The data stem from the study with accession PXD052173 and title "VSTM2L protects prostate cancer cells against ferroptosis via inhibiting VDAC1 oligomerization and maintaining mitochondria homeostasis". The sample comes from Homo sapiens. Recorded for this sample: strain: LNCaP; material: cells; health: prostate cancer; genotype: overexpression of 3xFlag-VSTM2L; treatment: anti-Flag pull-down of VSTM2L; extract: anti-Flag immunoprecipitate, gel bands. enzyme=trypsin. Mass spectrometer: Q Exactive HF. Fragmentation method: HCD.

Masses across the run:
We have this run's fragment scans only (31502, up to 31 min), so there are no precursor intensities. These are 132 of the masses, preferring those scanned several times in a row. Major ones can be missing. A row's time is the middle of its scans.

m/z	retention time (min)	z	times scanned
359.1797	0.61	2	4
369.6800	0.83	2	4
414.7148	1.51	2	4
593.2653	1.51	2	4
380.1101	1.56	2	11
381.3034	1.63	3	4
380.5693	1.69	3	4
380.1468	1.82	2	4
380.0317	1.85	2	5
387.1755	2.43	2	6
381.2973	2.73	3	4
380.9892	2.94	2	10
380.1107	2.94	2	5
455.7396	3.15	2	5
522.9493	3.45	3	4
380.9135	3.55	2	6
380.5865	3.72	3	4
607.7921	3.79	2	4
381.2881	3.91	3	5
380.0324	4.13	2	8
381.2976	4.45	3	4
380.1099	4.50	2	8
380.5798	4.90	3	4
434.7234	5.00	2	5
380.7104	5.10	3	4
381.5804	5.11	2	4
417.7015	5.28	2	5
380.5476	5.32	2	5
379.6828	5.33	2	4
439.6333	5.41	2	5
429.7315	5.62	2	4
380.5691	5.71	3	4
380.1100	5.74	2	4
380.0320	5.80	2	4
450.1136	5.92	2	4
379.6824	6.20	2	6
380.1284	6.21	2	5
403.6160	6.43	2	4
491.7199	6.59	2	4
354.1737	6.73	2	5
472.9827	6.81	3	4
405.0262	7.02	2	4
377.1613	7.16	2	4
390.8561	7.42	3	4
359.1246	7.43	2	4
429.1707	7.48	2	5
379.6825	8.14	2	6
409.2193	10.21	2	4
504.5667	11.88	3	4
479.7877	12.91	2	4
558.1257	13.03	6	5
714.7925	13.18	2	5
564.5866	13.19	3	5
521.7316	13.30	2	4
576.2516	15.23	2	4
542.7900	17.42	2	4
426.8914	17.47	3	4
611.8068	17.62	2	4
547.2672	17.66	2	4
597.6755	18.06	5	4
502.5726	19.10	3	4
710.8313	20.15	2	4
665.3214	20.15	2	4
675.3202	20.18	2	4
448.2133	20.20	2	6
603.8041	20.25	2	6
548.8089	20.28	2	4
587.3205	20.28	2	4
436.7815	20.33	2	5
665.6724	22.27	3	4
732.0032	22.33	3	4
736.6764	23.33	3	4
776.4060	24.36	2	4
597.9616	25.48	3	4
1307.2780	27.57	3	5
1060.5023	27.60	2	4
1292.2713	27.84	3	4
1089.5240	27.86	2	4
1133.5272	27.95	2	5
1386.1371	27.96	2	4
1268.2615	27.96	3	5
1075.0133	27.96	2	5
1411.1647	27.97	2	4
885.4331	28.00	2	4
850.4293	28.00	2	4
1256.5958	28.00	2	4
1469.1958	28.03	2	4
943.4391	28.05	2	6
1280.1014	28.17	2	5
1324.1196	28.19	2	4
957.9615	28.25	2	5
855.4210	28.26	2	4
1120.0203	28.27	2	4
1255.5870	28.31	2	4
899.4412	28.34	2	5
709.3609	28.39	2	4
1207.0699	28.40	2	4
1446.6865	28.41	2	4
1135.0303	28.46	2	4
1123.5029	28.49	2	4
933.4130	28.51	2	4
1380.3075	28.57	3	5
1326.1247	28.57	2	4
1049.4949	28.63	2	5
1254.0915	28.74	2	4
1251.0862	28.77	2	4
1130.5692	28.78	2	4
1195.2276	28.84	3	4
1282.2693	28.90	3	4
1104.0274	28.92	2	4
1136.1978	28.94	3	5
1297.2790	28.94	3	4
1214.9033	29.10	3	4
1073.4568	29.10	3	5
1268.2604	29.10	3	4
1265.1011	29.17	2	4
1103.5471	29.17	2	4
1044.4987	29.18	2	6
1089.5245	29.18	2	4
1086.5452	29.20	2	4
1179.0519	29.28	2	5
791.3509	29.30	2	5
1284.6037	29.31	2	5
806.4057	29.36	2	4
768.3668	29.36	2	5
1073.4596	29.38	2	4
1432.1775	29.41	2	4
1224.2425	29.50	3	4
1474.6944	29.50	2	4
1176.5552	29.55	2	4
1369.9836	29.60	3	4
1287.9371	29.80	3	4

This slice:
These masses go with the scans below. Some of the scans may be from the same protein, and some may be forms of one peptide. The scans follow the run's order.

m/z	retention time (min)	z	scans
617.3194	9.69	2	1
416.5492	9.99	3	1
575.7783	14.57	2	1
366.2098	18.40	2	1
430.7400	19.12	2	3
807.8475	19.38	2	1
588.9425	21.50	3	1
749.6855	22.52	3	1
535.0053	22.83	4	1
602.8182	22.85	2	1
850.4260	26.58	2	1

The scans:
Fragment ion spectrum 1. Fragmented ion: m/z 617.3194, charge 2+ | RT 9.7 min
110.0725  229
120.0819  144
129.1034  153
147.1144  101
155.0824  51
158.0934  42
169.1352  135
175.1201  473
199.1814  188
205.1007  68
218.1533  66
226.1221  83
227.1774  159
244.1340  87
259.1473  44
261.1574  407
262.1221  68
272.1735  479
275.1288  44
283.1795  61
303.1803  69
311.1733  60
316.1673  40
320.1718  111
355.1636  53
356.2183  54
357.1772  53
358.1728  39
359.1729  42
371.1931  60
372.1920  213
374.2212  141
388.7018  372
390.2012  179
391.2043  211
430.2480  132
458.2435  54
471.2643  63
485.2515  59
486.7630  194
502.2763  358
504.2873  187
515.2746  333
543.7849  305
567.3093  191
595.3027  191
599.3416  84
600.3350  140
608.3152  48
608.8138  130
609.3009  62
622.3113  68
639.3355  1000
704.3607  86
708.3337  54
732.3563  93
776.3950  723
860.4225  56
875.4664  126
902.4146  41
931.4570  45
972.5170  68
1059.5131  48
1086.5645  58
Likeliest peptide: FGGPVHHQAQR
ID confidence: high
Source protein: ELAV-like protein 1 (ELAVL1, Q15717)
Interpreted peaks:
110.0725  229 <immonium H>
120.0819  144 <immonium F>
129.1034  153 <?>
147.1144  101 <?>
155.0824  51 <int(GP)>
158.0934  42 <y1-NH3>
169.1352  135 <?>
175.1201  473 <y1>
199.1814  188 <?>
205.1007  68 <b2>
218.1533  66 <?>
226.1221  83 <?>
227.1774  159 <?>
244.1340  87 <?>
259.1473  44 <?>
261.1574  407 <?>
262.1221  68 <b3>
272.1735  479 <?>
275.1288  44 <int(HH)>
283.1795  61 <?>
303.1803  69 <y2>
311.1733  60 <int(GGPV)>
316.1673  40 <?>
320.1718  111 <y5(2+)>
355.1636  53 <?>
356.2183  54 <?>
357.1772  53 <?>
358.1728  39 <?>
359.1729  42 <b4>
371.1931  60 <?>
372.1920  213 <?>
374.2212  141 <y3>
388.7018  372 <y6(2+)>
390.2012  179 <?>
391.2043  211 <?>
430.2480  132 <a5>
458.2435  54 <b5>
471.2643  63 <?>
485.2515  59 <y4-NH3>
486.7630  194 <y8(2+)>
502.2763  358 <y4>
504.2873  187 <?>
515.2746  333 <y9(2+)>
543.7849  305 <y10(2+)>
567.3093  191 <a6>
595.3027  191 <b6>
599.3416  84 <?>
600.3350  140 <?>
608.3152  48 <precursor-H2O(2+)>
608.8138  130 <?>
609.3009  62 <?>
622.3113  68 <y5-NH3>
639.3355  1000 <y5>
704.3607  86 <?>
708.3337  54 <?>
732.3563  93 <b7>
776.3950  723 <y6>
860.4225  56 <b8>
875.4664  126 <y7>
902.4146  41 <?>
931.4570  45 <b9>
972.5170  68 <y8>
1059.5131  48 <b10>
1086.5645  58 <y10>

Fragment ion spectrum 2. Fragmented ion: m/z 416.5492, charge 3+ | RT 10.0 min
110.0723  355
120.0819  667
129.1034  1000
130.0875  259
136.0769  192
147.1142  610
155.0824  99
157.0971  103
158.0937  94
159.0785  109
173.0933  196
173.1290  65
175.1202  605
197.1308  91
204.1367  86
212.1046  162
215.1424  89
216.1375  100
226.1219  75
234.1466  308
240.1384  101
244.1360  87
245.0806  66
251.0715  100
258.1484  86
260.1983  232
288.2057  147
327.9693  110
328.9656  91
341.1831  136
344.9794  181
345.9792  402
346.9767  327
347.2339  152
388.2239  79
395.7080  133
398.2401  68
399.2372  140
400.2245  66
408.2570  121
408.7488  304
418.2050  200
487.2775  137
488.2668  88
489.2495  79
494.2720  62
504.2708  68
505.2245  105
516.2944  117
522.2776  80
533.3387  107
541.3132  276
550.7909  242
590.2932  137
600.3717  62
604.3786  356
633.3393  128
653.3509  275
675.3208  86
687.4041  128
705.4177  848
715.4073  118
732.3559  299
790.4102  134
Likeliest peptide: not identified

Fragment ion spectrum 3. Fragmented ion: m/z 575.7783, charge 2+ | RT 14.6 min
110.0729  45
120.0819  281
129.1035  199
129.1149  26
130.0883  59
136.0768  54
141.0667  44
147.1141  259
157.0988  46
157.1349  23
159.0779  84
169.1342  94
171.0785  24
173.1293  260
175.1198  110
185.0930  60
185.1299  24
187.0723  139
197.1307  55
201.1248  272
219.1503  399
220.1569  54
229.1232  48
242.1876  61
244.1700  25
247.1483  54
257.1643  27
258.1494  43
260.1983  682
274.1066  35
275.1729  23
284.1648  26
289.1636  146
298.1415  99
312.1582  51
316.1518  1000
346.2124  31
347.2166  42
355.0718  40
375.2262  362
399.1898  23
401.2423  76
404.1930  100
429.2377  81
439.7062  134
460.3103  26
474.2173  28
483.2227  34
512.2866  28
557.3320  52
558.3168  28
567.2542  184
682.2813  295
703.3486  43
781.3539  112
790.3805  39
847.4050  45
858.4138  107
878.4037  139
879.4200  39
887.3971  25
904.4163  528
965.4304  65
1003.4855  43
Likeliest peptide: FVGGSGQVS(fo)ER
ID confidence: moderate
Source protein: Amine oxidase [flavin-containing] A (MAOA, P21397) (or a close relative), if the peptide is right
Interpreted peaks:
110.0729  45 <?>
120.0819  281 <immonium F>
129.1035  199 <?>
129.1149  26 <immonium R>
130.0883  59 <?>
136.0768  54 <?>
141.0667  44 <?>
147.1141  259 <?>
157.0988  46 <?>
157.1349  23 <?>
159.0779  84 <?>
169.1342  94 <?>
171.0785  24 <?>
173.1293  260 <?>
175.1198  110 <y1>
185.0930  60 <?>
185.1299  24 <?>
187.0723  139 <?>
197.1307  55 <?>
201.1248  272 <?>
219.1503  399 <a2>
220.1569  54 <?>
229.1232  48 <?>
242.1876  61 <?>
244.1700  25 <?>
247.1483  54 <b2>
257.1643  27 <?>
258.1494  43 <?>
260.1983  682 <?>
274.1066  35 <?>
275.1729  23 <?>
284.1648  26 <?>
289.1636  146 <?>
298.1415  99 <?>
312.1582  51 <?>
316.1518  1000 <?>
346.2124  31 <?>
347.2166  42 <?>
355.0718  40 <?>
375.2262  362 <?>
399.1898  23 <?>
401.2423  76 <?>
404.1930  100 <?>
429.2377  81 <?>
439.7062  134 <?>
460.3103  26 <?>
474.2173  28 <?>
483.2227  34 <?>
512.2866  28 <?>
557.3320  52 <?>
558.3168  28 <?>
567.2542  184 <?>
682.2813  295 <?>
703.3486  43 <y6>
781.3539  112 <?>
790.3805  39 <y7>
847.4050  45 <b9>
858.4138  107 <?>
878.4037  139 <?>
879.4200  39 <?>
887.3971  25 <y9-NH3>
904.4163  528 <y9>
965.4304  65 <?>
1003.4855  43 <y10>

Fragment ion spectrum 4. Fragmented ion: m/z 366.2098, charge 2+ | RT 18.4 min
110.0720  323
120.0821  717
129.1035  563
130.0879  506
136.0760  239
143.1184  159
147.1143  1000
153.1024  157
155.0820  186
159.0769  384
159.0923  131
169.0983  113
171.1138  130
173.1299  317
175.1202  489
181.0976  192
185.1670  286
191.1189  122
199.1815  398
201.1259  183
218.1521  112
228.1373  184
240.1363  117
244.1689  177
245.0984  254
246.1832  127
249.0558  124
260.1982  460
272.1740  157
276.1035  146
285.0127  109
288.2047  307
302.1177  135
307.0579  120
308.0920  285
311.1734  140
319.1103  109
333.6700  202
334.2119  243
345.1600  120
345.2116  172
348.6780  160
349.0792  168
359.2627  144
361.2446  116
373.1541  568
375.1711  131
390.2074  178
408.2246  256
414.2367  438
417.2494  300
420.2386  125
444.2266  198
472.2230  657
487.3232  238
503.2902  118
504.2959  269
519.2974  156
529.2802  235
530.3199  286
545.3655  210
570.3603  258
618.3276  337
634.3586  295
Likeliest peptide: PM(ox)GAVIK
ID confidence: very high
Source protein: Amine oxidase [flavin-containing] A (MAOA, P21397)
Interpreted peaks:
110.0720  323 <?>
120.0821  717 <?>
129.1035  563 <y1-H2O>
130.0879  506 <y1-NH3>
136.0760  239 <?>
143.1184  159 <?>
147.1143  1000 <y1>
153.1024  157 <?>
155.0820  186 <?>
159.0769  384 <?>
159.0923  131 <?>
169.0983  113 <?>
171.1138  130 <?>
173.1299  317 <?>
175.1202  489 <?>
181.0976  192 <b2-CH4SO>
185.1670  286 <?>
191.1189  122 <?>
199.1815  398 <?>
201.1259  183 <?>
218.1521  112 <?>
228.1373  184 <?>
240.1363  117 <?>
244.1689  177 <y5(2+)>
245.0984  254 <b2>
246.1832  127 <?>
249.0558  124 <?>
260.1982  460 <y2>
272.1740  157 <?>
276.1035  146 <int(M(ox)GA)>
285.0127  109 <?>
288.2047  307 <?>
302.1177  135 <b3>
307.0579  120 <?>
308.0920  285 <?>
311.1734  140 <?>
319.1103  109 <?>
333.6700  202 <?>
334.2119  243 <precursor-CH4SO(2+)>
345.1600  120 <a4>
345.2116  172 <?>
348.6780  160 <?>
349.0792  168 <?>
359.2627  144 <y3>
361.2446  116 <?>
373.1541  568 <b4>
375.1711  131 <int(M(ox)GAV)>
390.2074  178 <?>
408.2246  256 <b5-CH4SO>
414.2367  438 <?>
417.2494  300 <?>
420.2386  125 <?>
444.2266  198 <a5>
472.2230  657 <b5>
487.3232  238 <y5>
503.2902  118 <?>
504.2959  269 <?>
519.2974  156 <?>
529.2802  235 <?>
530.3199  286 <?>
545.3655  210 <?>
570.3603  258 <y6-CH4SO>
618.3276  337 <?>
634.3586  295 <y6>

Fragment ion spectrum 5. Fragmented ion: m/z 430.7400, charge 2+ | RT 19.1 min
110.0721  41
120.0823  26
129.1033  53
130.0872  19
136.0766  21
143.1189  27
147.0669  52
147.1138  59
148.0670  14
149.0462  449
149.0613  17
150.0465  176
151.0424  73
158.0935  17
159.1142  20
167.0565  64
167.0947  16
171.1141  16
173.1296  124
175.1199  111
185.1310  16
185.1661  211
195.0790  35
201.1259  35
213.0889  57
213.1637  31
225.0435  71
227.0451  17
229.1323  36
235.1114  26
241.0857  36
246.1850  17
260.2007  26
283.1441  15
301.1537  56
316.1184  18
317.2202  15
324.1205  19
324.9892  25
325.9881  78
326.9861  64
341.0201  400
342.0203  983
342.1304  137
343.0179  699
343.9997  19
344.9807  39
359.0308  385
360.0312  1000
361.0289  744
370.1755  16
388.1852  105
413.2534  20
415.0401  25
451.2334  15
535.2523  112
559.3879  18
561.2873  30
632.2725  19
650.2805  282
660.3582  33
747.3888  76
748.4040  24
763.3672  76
Likeliest peptide: LSVEDAVK
ID confidence: high
Source protein: Epiplakin (EPPK1, P58107)
Interpreted peaks:
110.0721  41 <?>
120.0823  26 <?>
129.1033  53 <y1-H2O>
130.0872  19 <y1-NH3>
136.0766  21 <?>
143.1189  27 <?>
147.0669  52 <?>
147.1138  59 <y1>
148.0670  14 <?>
149.0462  449 <?>
149.0613  17 <?>
150.0465  176 <?>
151.0424  73 <?>
158.0935  17 <?>
159.1142  20 <?>
167.0565  64 <?>
167.0947  16 <?>
171.1141  16 <?>
173.1296  124 <a2>
175.1199  111 <?>
185.1310  16 <?>
185.1661  211 <?>
195.0790  35 <?>
201.1259  35 <b2>
213.0889  57 <?>
213.1637  31 <?>
225.0435  71 <?>
227.0451  17 <?>
229.1323  36 <?>
235.1114  26 <?>
241.0857  36 <?>
246.1850  17 <y2>
260.2007  26 <?>
283.1441  15 <?>
301.1537  56 <?>
316.1184  18 <?>
317.2202  15 <y3>
324.1205  19 <?>
324.9892  25 <?>
325.9881  78 <?>
326.9861  64 <?>
341.0201  400 <?>
342.0203  983 <?>
342.1304  137 <?>
343.0179  699 <?>
343.9997  19 <?>
344.9807  39 <?>
359.0308  385 <?>
360.0312  1000 <?>
361.0289  744 <?>
370.1755  16 <?>
388.1852  105 <?>
413.2534  20 <?>
415.0401  25 <?>
451.2334  15 <?>
535.2523  112 <?>
559.3879  18 <?>
561.2873  30 <y5>
632.2725  19 <?>
650.2805  282 <?>
660.3582  33 <y6>
747.3888  76 <y7>
748.4040  24 <?>
763.3672  76 <?>

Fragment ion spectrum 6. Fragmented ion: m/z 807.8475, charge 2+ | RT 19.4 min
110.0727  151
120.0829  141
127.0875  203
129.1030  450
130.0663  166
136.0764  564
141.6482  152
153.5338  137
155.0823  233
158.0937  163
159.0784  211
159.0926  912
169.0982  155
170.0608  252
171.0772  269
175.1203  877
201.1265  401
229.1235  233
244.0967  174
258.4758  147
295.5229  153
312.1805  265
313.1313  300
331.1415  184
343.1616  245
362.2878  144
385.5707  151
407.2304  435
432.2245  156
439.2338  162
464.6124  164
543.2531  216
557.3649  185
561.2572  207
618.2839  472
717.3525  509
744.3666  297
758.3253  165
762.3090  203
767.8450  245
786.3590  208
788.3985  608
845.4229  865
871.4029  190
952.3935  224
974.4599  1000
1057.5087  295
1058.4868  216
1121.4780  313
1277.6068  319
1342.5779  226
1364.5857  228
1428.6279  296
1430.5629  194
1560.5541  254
Likeliest peptide: WSGYM(ox)EGAVE(cam)AGER
ID confidence: moderate
Source protein: Amine oxidase [flavin-containing] A (MAOA, P21397) (or a close relative), if the peptide is right
Interpreted peaks:
110.0727  151 <?>
120.0829  141 <?>
127.0875  203 <?>
129.1030  450 <?>
130.0663  166 <?>
136.0764  564 <immonium Y>
141.6482  152 <?>
153.5338  137 <?>
155.0823  233 <?>
158.0937  163 <y1-NH3>
159.0784  211 <?>
159.0926  912 <immonium W>
169.0982  155 <?>
170.0608  252 <?>
171.0772  269 <?>
175.1203  877 <y1>
201.1265  401 <?>
229.1235  233 <?>
244.0967  174 <?>
258.4758  147 <?>
295.5229  153 <?>
312.1805  265 <?>
313.1313  300 <b3-H2O>
331.1415  184 <b3>
343.1616  245 <?>
362.2878  144 <?>
385.5707  151 <?>
407.2304  435 <?>
432.2245  156 <y4>
439.2338  162 <?>
464.6124  164 <?>
543.2531  216 <?>
557.3649  185 <?>
561.2572  207 <y10(2+)>
618.2839  472 <y5>
717.3525  509 <y6>
744.3666  297 <?>
758.3253  165 <?>
762.3090  203 <?>
767.8450  245 <?>
786.3590  208 <?>
788.3985  608 <y7>
845.4229  865 <y8>
871.4029  190 <?>
952.3935  224 <?>
974.4599  1000 <y9>
1057.5087  295 <?>
1058.4868  216 <?>
1121.4780  313 <y10>
1277.6068  319 <?>
1342.5779  226 <?>
1364.5857  228 <?>
1428.6279  296 <y13>
1430.5629  194 <?>
1560.5541  254 <?>

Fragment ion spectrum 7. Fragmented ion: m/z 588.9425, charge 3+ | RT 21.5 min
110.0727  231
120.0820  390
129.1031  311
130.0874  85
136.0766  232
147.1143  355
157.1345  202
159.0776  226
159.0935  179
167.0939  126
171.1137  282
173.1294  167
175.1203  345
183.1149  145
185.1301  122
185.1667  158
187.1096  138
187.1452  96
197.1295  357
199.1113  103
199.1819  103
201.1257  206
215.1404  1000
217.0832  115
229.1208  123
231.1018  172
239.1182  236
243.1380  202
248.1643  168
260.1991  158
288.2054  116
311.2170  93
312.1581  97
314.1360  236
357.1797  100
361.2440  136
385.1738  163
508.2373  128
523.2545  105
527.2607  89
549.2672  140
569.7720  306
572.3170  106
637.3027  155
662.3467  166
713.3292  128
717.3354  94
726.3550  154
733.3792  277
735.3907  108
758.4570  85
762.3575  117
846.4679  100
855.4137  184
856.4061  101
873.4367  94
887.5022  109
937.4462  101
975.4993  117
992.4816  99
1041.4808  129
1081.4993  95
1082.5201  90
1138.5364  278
Likeliest peptide: EIPTDAPWEAQH(cam)ADK
ID confidence: low
Could also be: EIPTDAPWEAQHAD(cam)K (low)
Same sequence; the site is what is uncertain.
Source protein: Amine oxidase [flavin-containing] A (MAOA, P21397)
Interpreted peaks (best match):
110.0727  231 <immonium H>
120.0820  390 <?>
129.1031  311 <y1-H2O>
130.0874  85 <y1-NH3>
136.0766  232 <?>
147.1143  355 <y1>
157.1345  202 <?>
159.0776  226 <?>
159.0935  179 <immonium W>
167.0939  126 <y3(2+)>
171.1137  282 <?>
173.1294  167 <?>
175.1203  345 <?>
183.1149  145 <?>
185.1301  122 <?>
185.1667  158 <?>
187.1096  138 <?>
187.1452  96 <?>
197.1295  357 <?>
199.1113  103 <?>
199.1819  103 <?>
201.1257  206 <?>
215.1404  1000 <a2>
217.0832  115 <?>
229.1208  123 <?>
231.1018  172 <?>
239.1182  236 <?>
243.1380  202 <b2>
248.1643  168 <?>
260.1991  158 <?>
288.2054  116 <?>
311.2170  93 <?>
312.1581  97 <?>
314.1360  236 <int(PTD)>
357.1797  100 <?>
361.2440  136 <?>
385.1738  163 <int(PTDA)>
508.2373  128 <y13(3+)>
523.2545  105 <?>
527.2607  89 <y4>
549.2672  140 <?>
569.7720  306 <y9(2+)>
572.3170  106 <?>
637.3027  155 <y5-H2O>
662.3467  166 <?>
713.3292  128 <y12(2+)>
717.3354  94 <?>
726.3550  154 <y6>
733.3792  277 <?>
735.3907  108 <?>
758.4570  85 <?>
762.3575  117 <?>
846.4679  100 <?>
855.4137  184 <?>
856.4061  101 <?>
873.4367  94 <?>
887.5022  109 <?>
937.4462  101 <?>
975.4993  117 <?>
992.4816  99 <?>
1041.4808  129 <y8>
1081.4993  95 <?>
1082.5201  90 <?>
1138.5364  278 <y9>

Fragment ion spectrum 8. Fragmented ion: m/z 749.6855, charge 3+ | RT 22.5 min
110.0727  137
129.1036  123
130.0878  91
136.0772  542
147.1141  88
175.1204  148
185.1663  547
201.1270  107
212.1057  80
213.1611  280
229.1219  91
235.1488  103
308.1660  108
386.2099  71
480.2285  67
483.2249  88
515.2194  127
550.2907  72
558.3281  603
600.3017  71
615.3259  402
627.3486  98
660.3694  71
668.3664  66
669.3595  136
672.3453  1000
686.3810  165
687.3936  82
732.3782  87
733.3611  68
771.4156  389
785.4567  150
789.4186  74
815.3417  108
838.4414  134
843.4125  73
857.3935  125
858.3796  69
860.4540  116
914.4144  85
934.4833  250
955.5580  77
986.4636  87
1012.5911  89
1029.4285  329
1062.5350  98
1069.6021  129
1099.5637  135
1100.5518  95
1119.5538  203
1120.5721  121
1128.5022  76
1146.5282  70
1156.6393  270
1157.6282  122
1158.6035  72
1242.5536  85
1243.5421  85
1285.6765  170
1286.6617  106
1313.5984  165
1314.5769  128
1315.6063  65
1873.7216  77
Likeliest peptide: NEHVD(cam)YVDVGGAYVGPTQNR
ID confidence: low
Could also be: NEH(cam)VDYVDVGGAYVGPTQNR (very low); NE(cam)HVDYVDVGGAYVGPTQNR (very low); NEHVDYVD(cam)VGGAYVGPTQNR (very low)
Same sequence; the site is what is uncertain.
Source protein: Amine oxidase [flavin-containing] A (MAOA, P21397), if the peptide is right
Interpreted peaks (best match):
110.0727  137 <immonium H>
129.1036  123 <?>
130.0878  91 <?>
136.0772  542 <immonium Y>
147.1141  88 <?>
175.1204  148 <y1>
185.1663  547 <?>
201.1270  107 <?>
212.1057  80 <?>
213.1611  280 <?>
229.1219  91 <?>
235.1488  103 <?>
308.1660  108 <y5(2+)>
386.2099  71 <y7(2+)>
480.2285  67 <b4>
483.2249  88 <?>
515.2194  127 <b8(2+)>
550.2907  72 <?>
558.3281  603 <?>
600.3017  71 <?>
615.3259  402 <y5>
627.3486  98 <?>
660.3694  71 <?>
668.3664  66 <?>
669.3595  136 <?>
672.3453  1000 <y6>
686.3810  165 <?>
687.3936  82 <?>
732.3782  87 <?>
733.3611  68 <?>
771.4156  389 <y7>
785.4567  150 <?>
789.4186  74 <?>
815.3417  108 <b6>
838.4414  134 <?>
843.4125  73 <?>
857.3935  125 <?>
858.3796  69 <?>
860.4540  116 <?>
914.4144  85 <b7>
934.4833  250 <y8>
955.5580  77 <?>
986.4636  87 <?>
1012.5911  89 <?>
1029.4285  329 <b8>
1062.5350  98 <y10>
1069.6021  129 <?>
1099.5637  135 <?>
1100.5518  95 <?>
1119.5538  203 <y11>
1120.5721  121 <?>
1128.5022  76 <b9>
1146.5282  70 <?>
1156.6393  270 <?>
1157.6282  122 <?>
1158.6035  72 <?>
1242.5536  85 <b11>
1243.5421  85 <?>
1285.6765  170 <?>
1286.6617  106 <?>
1313.5984  165 <b12>
1314.5769  128 <?>
1315.6063  65 <?>
1873.7216  77 <?>

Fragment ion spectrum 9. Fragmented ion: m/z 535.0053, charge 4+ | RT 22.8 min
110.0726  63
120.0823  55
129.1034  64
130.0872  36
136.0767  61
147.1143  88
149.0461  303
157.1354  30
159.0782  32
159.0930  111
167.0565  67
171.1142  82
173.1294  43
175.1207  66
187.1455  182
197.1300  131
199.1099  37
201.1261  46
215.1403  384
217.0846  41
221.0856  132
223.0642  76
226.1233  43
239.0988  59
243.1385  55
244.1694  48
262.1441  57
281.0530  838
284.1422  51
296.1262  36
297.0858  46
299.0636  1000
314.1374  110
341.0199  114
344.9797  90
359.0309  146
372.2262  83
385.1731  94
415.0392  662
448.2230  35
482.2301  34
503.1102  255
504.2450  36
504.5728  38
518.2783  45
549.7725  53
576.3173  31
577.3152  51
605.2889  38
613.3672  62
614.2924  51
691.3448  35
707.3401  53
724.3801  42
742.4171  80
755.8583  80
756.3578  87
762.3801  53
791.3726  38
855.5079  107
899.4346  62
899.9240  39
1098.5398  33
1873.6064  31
Likeliest peptide: EIPTDAPWEAQHADKWDK
ID confidence: very high
Source protein: Amine oxidase [flavin-containing] A (MAOA, P21397)
Interpreted peaks:
110.0726  63 <immonium H>
120.0823  55 <?>
129.1034  64 <y1-H2O>
130.0872  36 <y1-NH3>
136.0767  61 <?>
147.1143  88 <y1>
149.0461  303 <?>
157.1354  30 <?>
159.0782  32 <?>
159.0930  111 <immonium W>
167.0565  67 <?>
171.1142  82 <?>
173.1294  43 <?>
175.1207  66 <?>
187.1455  182 <?>
197.1300  131 <?>
199.1099  37 <?>
201.1261  46 <?>
215.1403  384 <a2>
217.0846  41 <?>
221.0856  132 <?>
223.0642  76 <?>
226.1233  43 <?>
239.0988  59 <?>
243.1385  55 <b2>
244.1694  48 <?>
262.1441  57 <y2>
281.0530  838 <?>
284.1422  51 <?>
296.1262  36 <?>
297.0858  46 <?>
299.0636  1000 <?>
314.1374  110 <?>
341.0199  114 <?>
344.9797  90 <?>
359.0309  146 <?>
372.2262  83 <?>
385.1731  94 <?>
415.0392  662 <?>
448.2230  35 <y3>
482.2301  34 <?>
503.1102  255 <?>
504.2450  36 <y12(3+)>
504.5728  38 <?>
518.2783  45 <?>
549.7725  53 <y9(2+)>
576.3173  31 <y4>
577.3152  51 <?>
605.2889  38 <y10-H2O(2+)>
613.3672  62 <?>
614.2924  51 <y10(2+)>
691.3448  35 <y5>
707.3401  53 <y11(2+)>
724.3801  42 <?>
742.4171  80 <?>
755.8583  80 <y12(2+)>
756.3578  87 <y12(2+) 13C>
762.3801  53 <y6>
791.3726  38 <y13(2+)>
855.5079  107 <?>
899.4346  62 <y7>
899.9240  39 <?>
1098.5398  33 <y9>
1873.6064  31 <?>

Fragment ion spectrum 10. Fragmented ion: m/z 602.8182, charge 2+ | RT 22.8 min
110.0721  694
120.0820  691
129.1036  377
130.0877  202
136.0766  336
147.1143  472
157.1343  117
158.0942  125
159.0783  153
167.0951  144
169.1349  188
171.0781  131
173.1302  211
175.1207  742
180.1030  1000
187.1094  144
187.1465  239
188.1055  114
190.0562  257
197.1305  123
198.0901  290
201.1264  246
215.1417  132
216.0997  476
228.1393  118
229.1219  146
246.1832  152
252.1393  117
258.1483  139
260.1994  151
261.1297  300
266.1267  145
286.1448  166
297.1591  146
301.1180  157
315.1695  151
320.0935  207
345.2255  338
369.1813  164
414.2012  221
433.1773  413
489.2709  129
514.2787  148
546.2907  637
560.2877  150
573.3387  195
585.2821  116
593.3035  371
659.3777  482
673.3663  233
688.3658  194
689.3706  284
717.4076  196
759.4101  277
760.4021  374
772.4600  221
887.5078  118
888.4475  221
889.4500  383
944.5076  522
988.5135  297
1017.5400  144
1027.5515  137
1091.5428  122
Likeliest peptide: IM(ox)D(cam)LLGDQVK
ID confidence: high
Source protein: Amine oxidase [flavin-containing] A (MAOA, P21397)
Interpreted peaks:
110.0721  694 <?>
120.0820  691 <?>
129.1036  377 <y1-H2O>
130.0877  202 <y1-NH3>
136.0766  336 <?>
147.1143  472 <y1>
157.1343  117 <?>
158.0942  125 <?>
159.0783  153 <?>
167.0951  144 <?>
169.1349  188 <?>
171.0781  131 <?>
173.1302  211 <?>
175.1207  742 <?>
180.1030  1000 <?>
187.1094  144 <?>
187.1465  239 <?>
188.1055  114 <?>
190.0562  257 <?>
197.1305  123 <b2-CH4SO>
198.0901  290 <?>
201.1264  246 <?>
215.1417  132 <?>
216.0997  476 <?>
228.1393  118 <?>
229.1219  146 <?>
246.1832  152 <y2>
252.1393  117 <?>
258.1483  139 <?>
260.1994  151 <?>
261.1297  300 <b2>
266.1267  145 <?>
286.1448  166 <?>
297.1591  146 <?>
301.1180  157 <int(GDQ)>
315.1695  151 <?>
320.0935  207 <?>
345.2255  338 <?>
369.1813  164 <b3-CH4SO>
414.2012  221 <int(LGDQ)>
433.1773  413 <b3>
489.2709  129 <y4>
514.2787  148 <?>
546.2907  637 <y5>
560.2877  150 <?>
573.3387  195 <?>
585.2821  116 <?>
593.3035  371 <?>
659.3777  482 <y6>
673.3663  233 <?>
688.3658  194 <?>
689.3706  284 <?>
717.4076  196 <?>
759.4101  277 <?>
760.4021  374 <?>
772.4600  221 <y7>
887.5078  118 <?>
888.4475  221 <?>
889.4500  383 <?>
944.5076  522 <y8>
988.5135  297 <?>
1017.5400  144 <?>
1027.5515  137 <y9-CH4SO>
1091.5428  122 <y9>

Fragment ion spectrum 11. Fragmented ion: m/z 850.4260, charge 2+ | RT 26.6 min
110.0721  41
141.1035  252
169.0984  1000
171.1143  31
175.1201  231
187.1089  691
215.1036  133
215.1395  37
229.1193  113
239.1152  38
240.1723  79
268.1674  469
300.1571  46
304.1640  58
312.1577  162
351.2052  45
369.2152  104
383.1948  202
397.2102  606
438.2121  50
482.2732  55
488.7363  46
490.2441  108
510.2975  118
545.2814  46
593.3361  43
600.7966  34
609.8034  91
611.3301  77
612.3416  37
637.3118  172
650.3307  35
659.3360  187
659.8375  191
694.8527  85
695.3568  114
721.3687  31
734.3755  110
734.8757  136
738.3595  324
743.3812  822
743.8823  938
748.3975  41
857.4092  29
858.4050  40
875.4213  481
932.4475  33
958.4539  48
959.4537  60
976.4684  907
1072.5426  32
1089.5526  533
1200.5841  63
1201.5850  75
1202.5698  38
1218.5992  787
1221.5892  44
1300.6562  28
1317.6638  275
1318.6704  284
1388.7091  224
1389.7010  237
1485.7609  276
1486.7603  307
Likeliest peptide: DVPAVEITHTFWER
ID confidence: very high
Source protein: Amine oxidase [flavin-containing] A (MAOA, P21397)
Interpreted peaks:
110.0721  41 <immonium H>
141.1035  252 <int(PA-CO)>
169.0984  1000 <int(PA)>
171.1143  31 <int(AV)>
175.1201  231 <y1>
187.1089  691 <a2>
215.1036  133 <b2>
215.1395  37 <int(IT)>
229.1193  113 <int(VE)>
239.1152  38 <int(TH)>
240.1723  79 <?>
268.1674  469 <int(VPA)>
300.1571  46 <int(AVE)>
304.1640  58 <y2>
312.1577  162 <b3>
351.2052  45 <?>
369.2152  104 <?>
383.1948  202 <b4>
397.2102  606 <int(PAVE)>
438.2121  50 <?>
482.2732  55 <?>
488.7363  46 <y7(2+)>
490.2441  108 <y3>
510.2975  118 <int(PAVEI)>
545.2814  46 <y8(2+)>
593.3361  43 <?>
600.7966  34 <y9-H2O(2+)>
609.8034  91 <y9(2+)>
611.3301  77 <?>
612.3416  37 <?>
637.3118  172 <y4>
650.3307  35 <y10-H2O(2+)>
659.3360  187 <y10(2+)>
659.8375  191 <y10(2+) 13C>
694.8527  85 <y11(2+)>
695.3568  114 <y11(2+) 13C>
721.3687  31 <?>
734.3755  110 <y12-H2O(2+)>
734.8757  136 <y12-NH3(2+)>
738.3595  324 <y5>
743.3812  822 <y12(2+)>
743.8823  938 <y12(2+) 13C>
748.3975  41 <?>
857.4092  29 <y6-H2O>
858.4050  40 <?>
875.4213  481 <y6>
932.4475  33 <?>
958.4539  48 <y7-H2O>
959.4537  60 <?>
976.4684  907 <y7>
1072.5426  32 <?>
1089.5526  533 <y8>
1200.5841  63 <y9-H2O>
1201.5850  75 <y9-H2O 13C>
1202.5698  38 <?>
1218.5992  787 <y9>
1221.5892  44 <?>
1300.6562  28 <?>
1317.6638  275 <y10>
1318.6704  284 <y10 13C>
1388.7091  224 <y11>
1389.7010  237 <y11 13C>
1485.7609  276 <y12>
1486.7603  307 <y12 13C>

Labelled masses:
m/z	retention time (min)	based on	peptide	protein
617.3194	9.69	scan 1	FGGPVHHQAQR	ELAVL1
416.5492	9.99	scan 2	unlabelled	-
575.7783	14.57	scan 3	FVGGSGQVS(fo)ER (uncertain)	MAOA (or a close relative), if the peptide is right
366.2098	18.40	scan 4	PM(ox)GAVIK	MAOA
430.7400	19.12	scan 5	LSVEDAVK	EPPK1
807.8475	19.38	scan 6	WSGYM(ox)EGAVE(cam)AGER (uncertain)	MAOA (or a close relative), if the peptide is right
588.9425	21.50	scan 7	EIPTDAPWEAQH(cam)ADK (site uncertain)	MAOA
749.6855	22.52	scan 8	NEHVD(cam)YVDVGGAYVGPTQNR (uncertain)	MAOA, if the peptide is right
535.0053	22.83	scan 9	EIPTDAPWEAQHADKWDK	MAOA
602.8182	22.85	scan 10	IM(ox)D(cam)LLGDQVK	MAOA
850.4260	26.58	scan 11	DVPAVEITHTFWER	MAOA

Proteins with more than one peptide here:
- Scans 4, 7, 9, 10 and 11: 5 peptides of Amine oxidase [flavin-containing] A (MAOA, P21397). These scans cover residues 137-154, 230-239, 299-305 and 480-493 of its 527 residues. Scans 3, 6 and 8 may belong here too.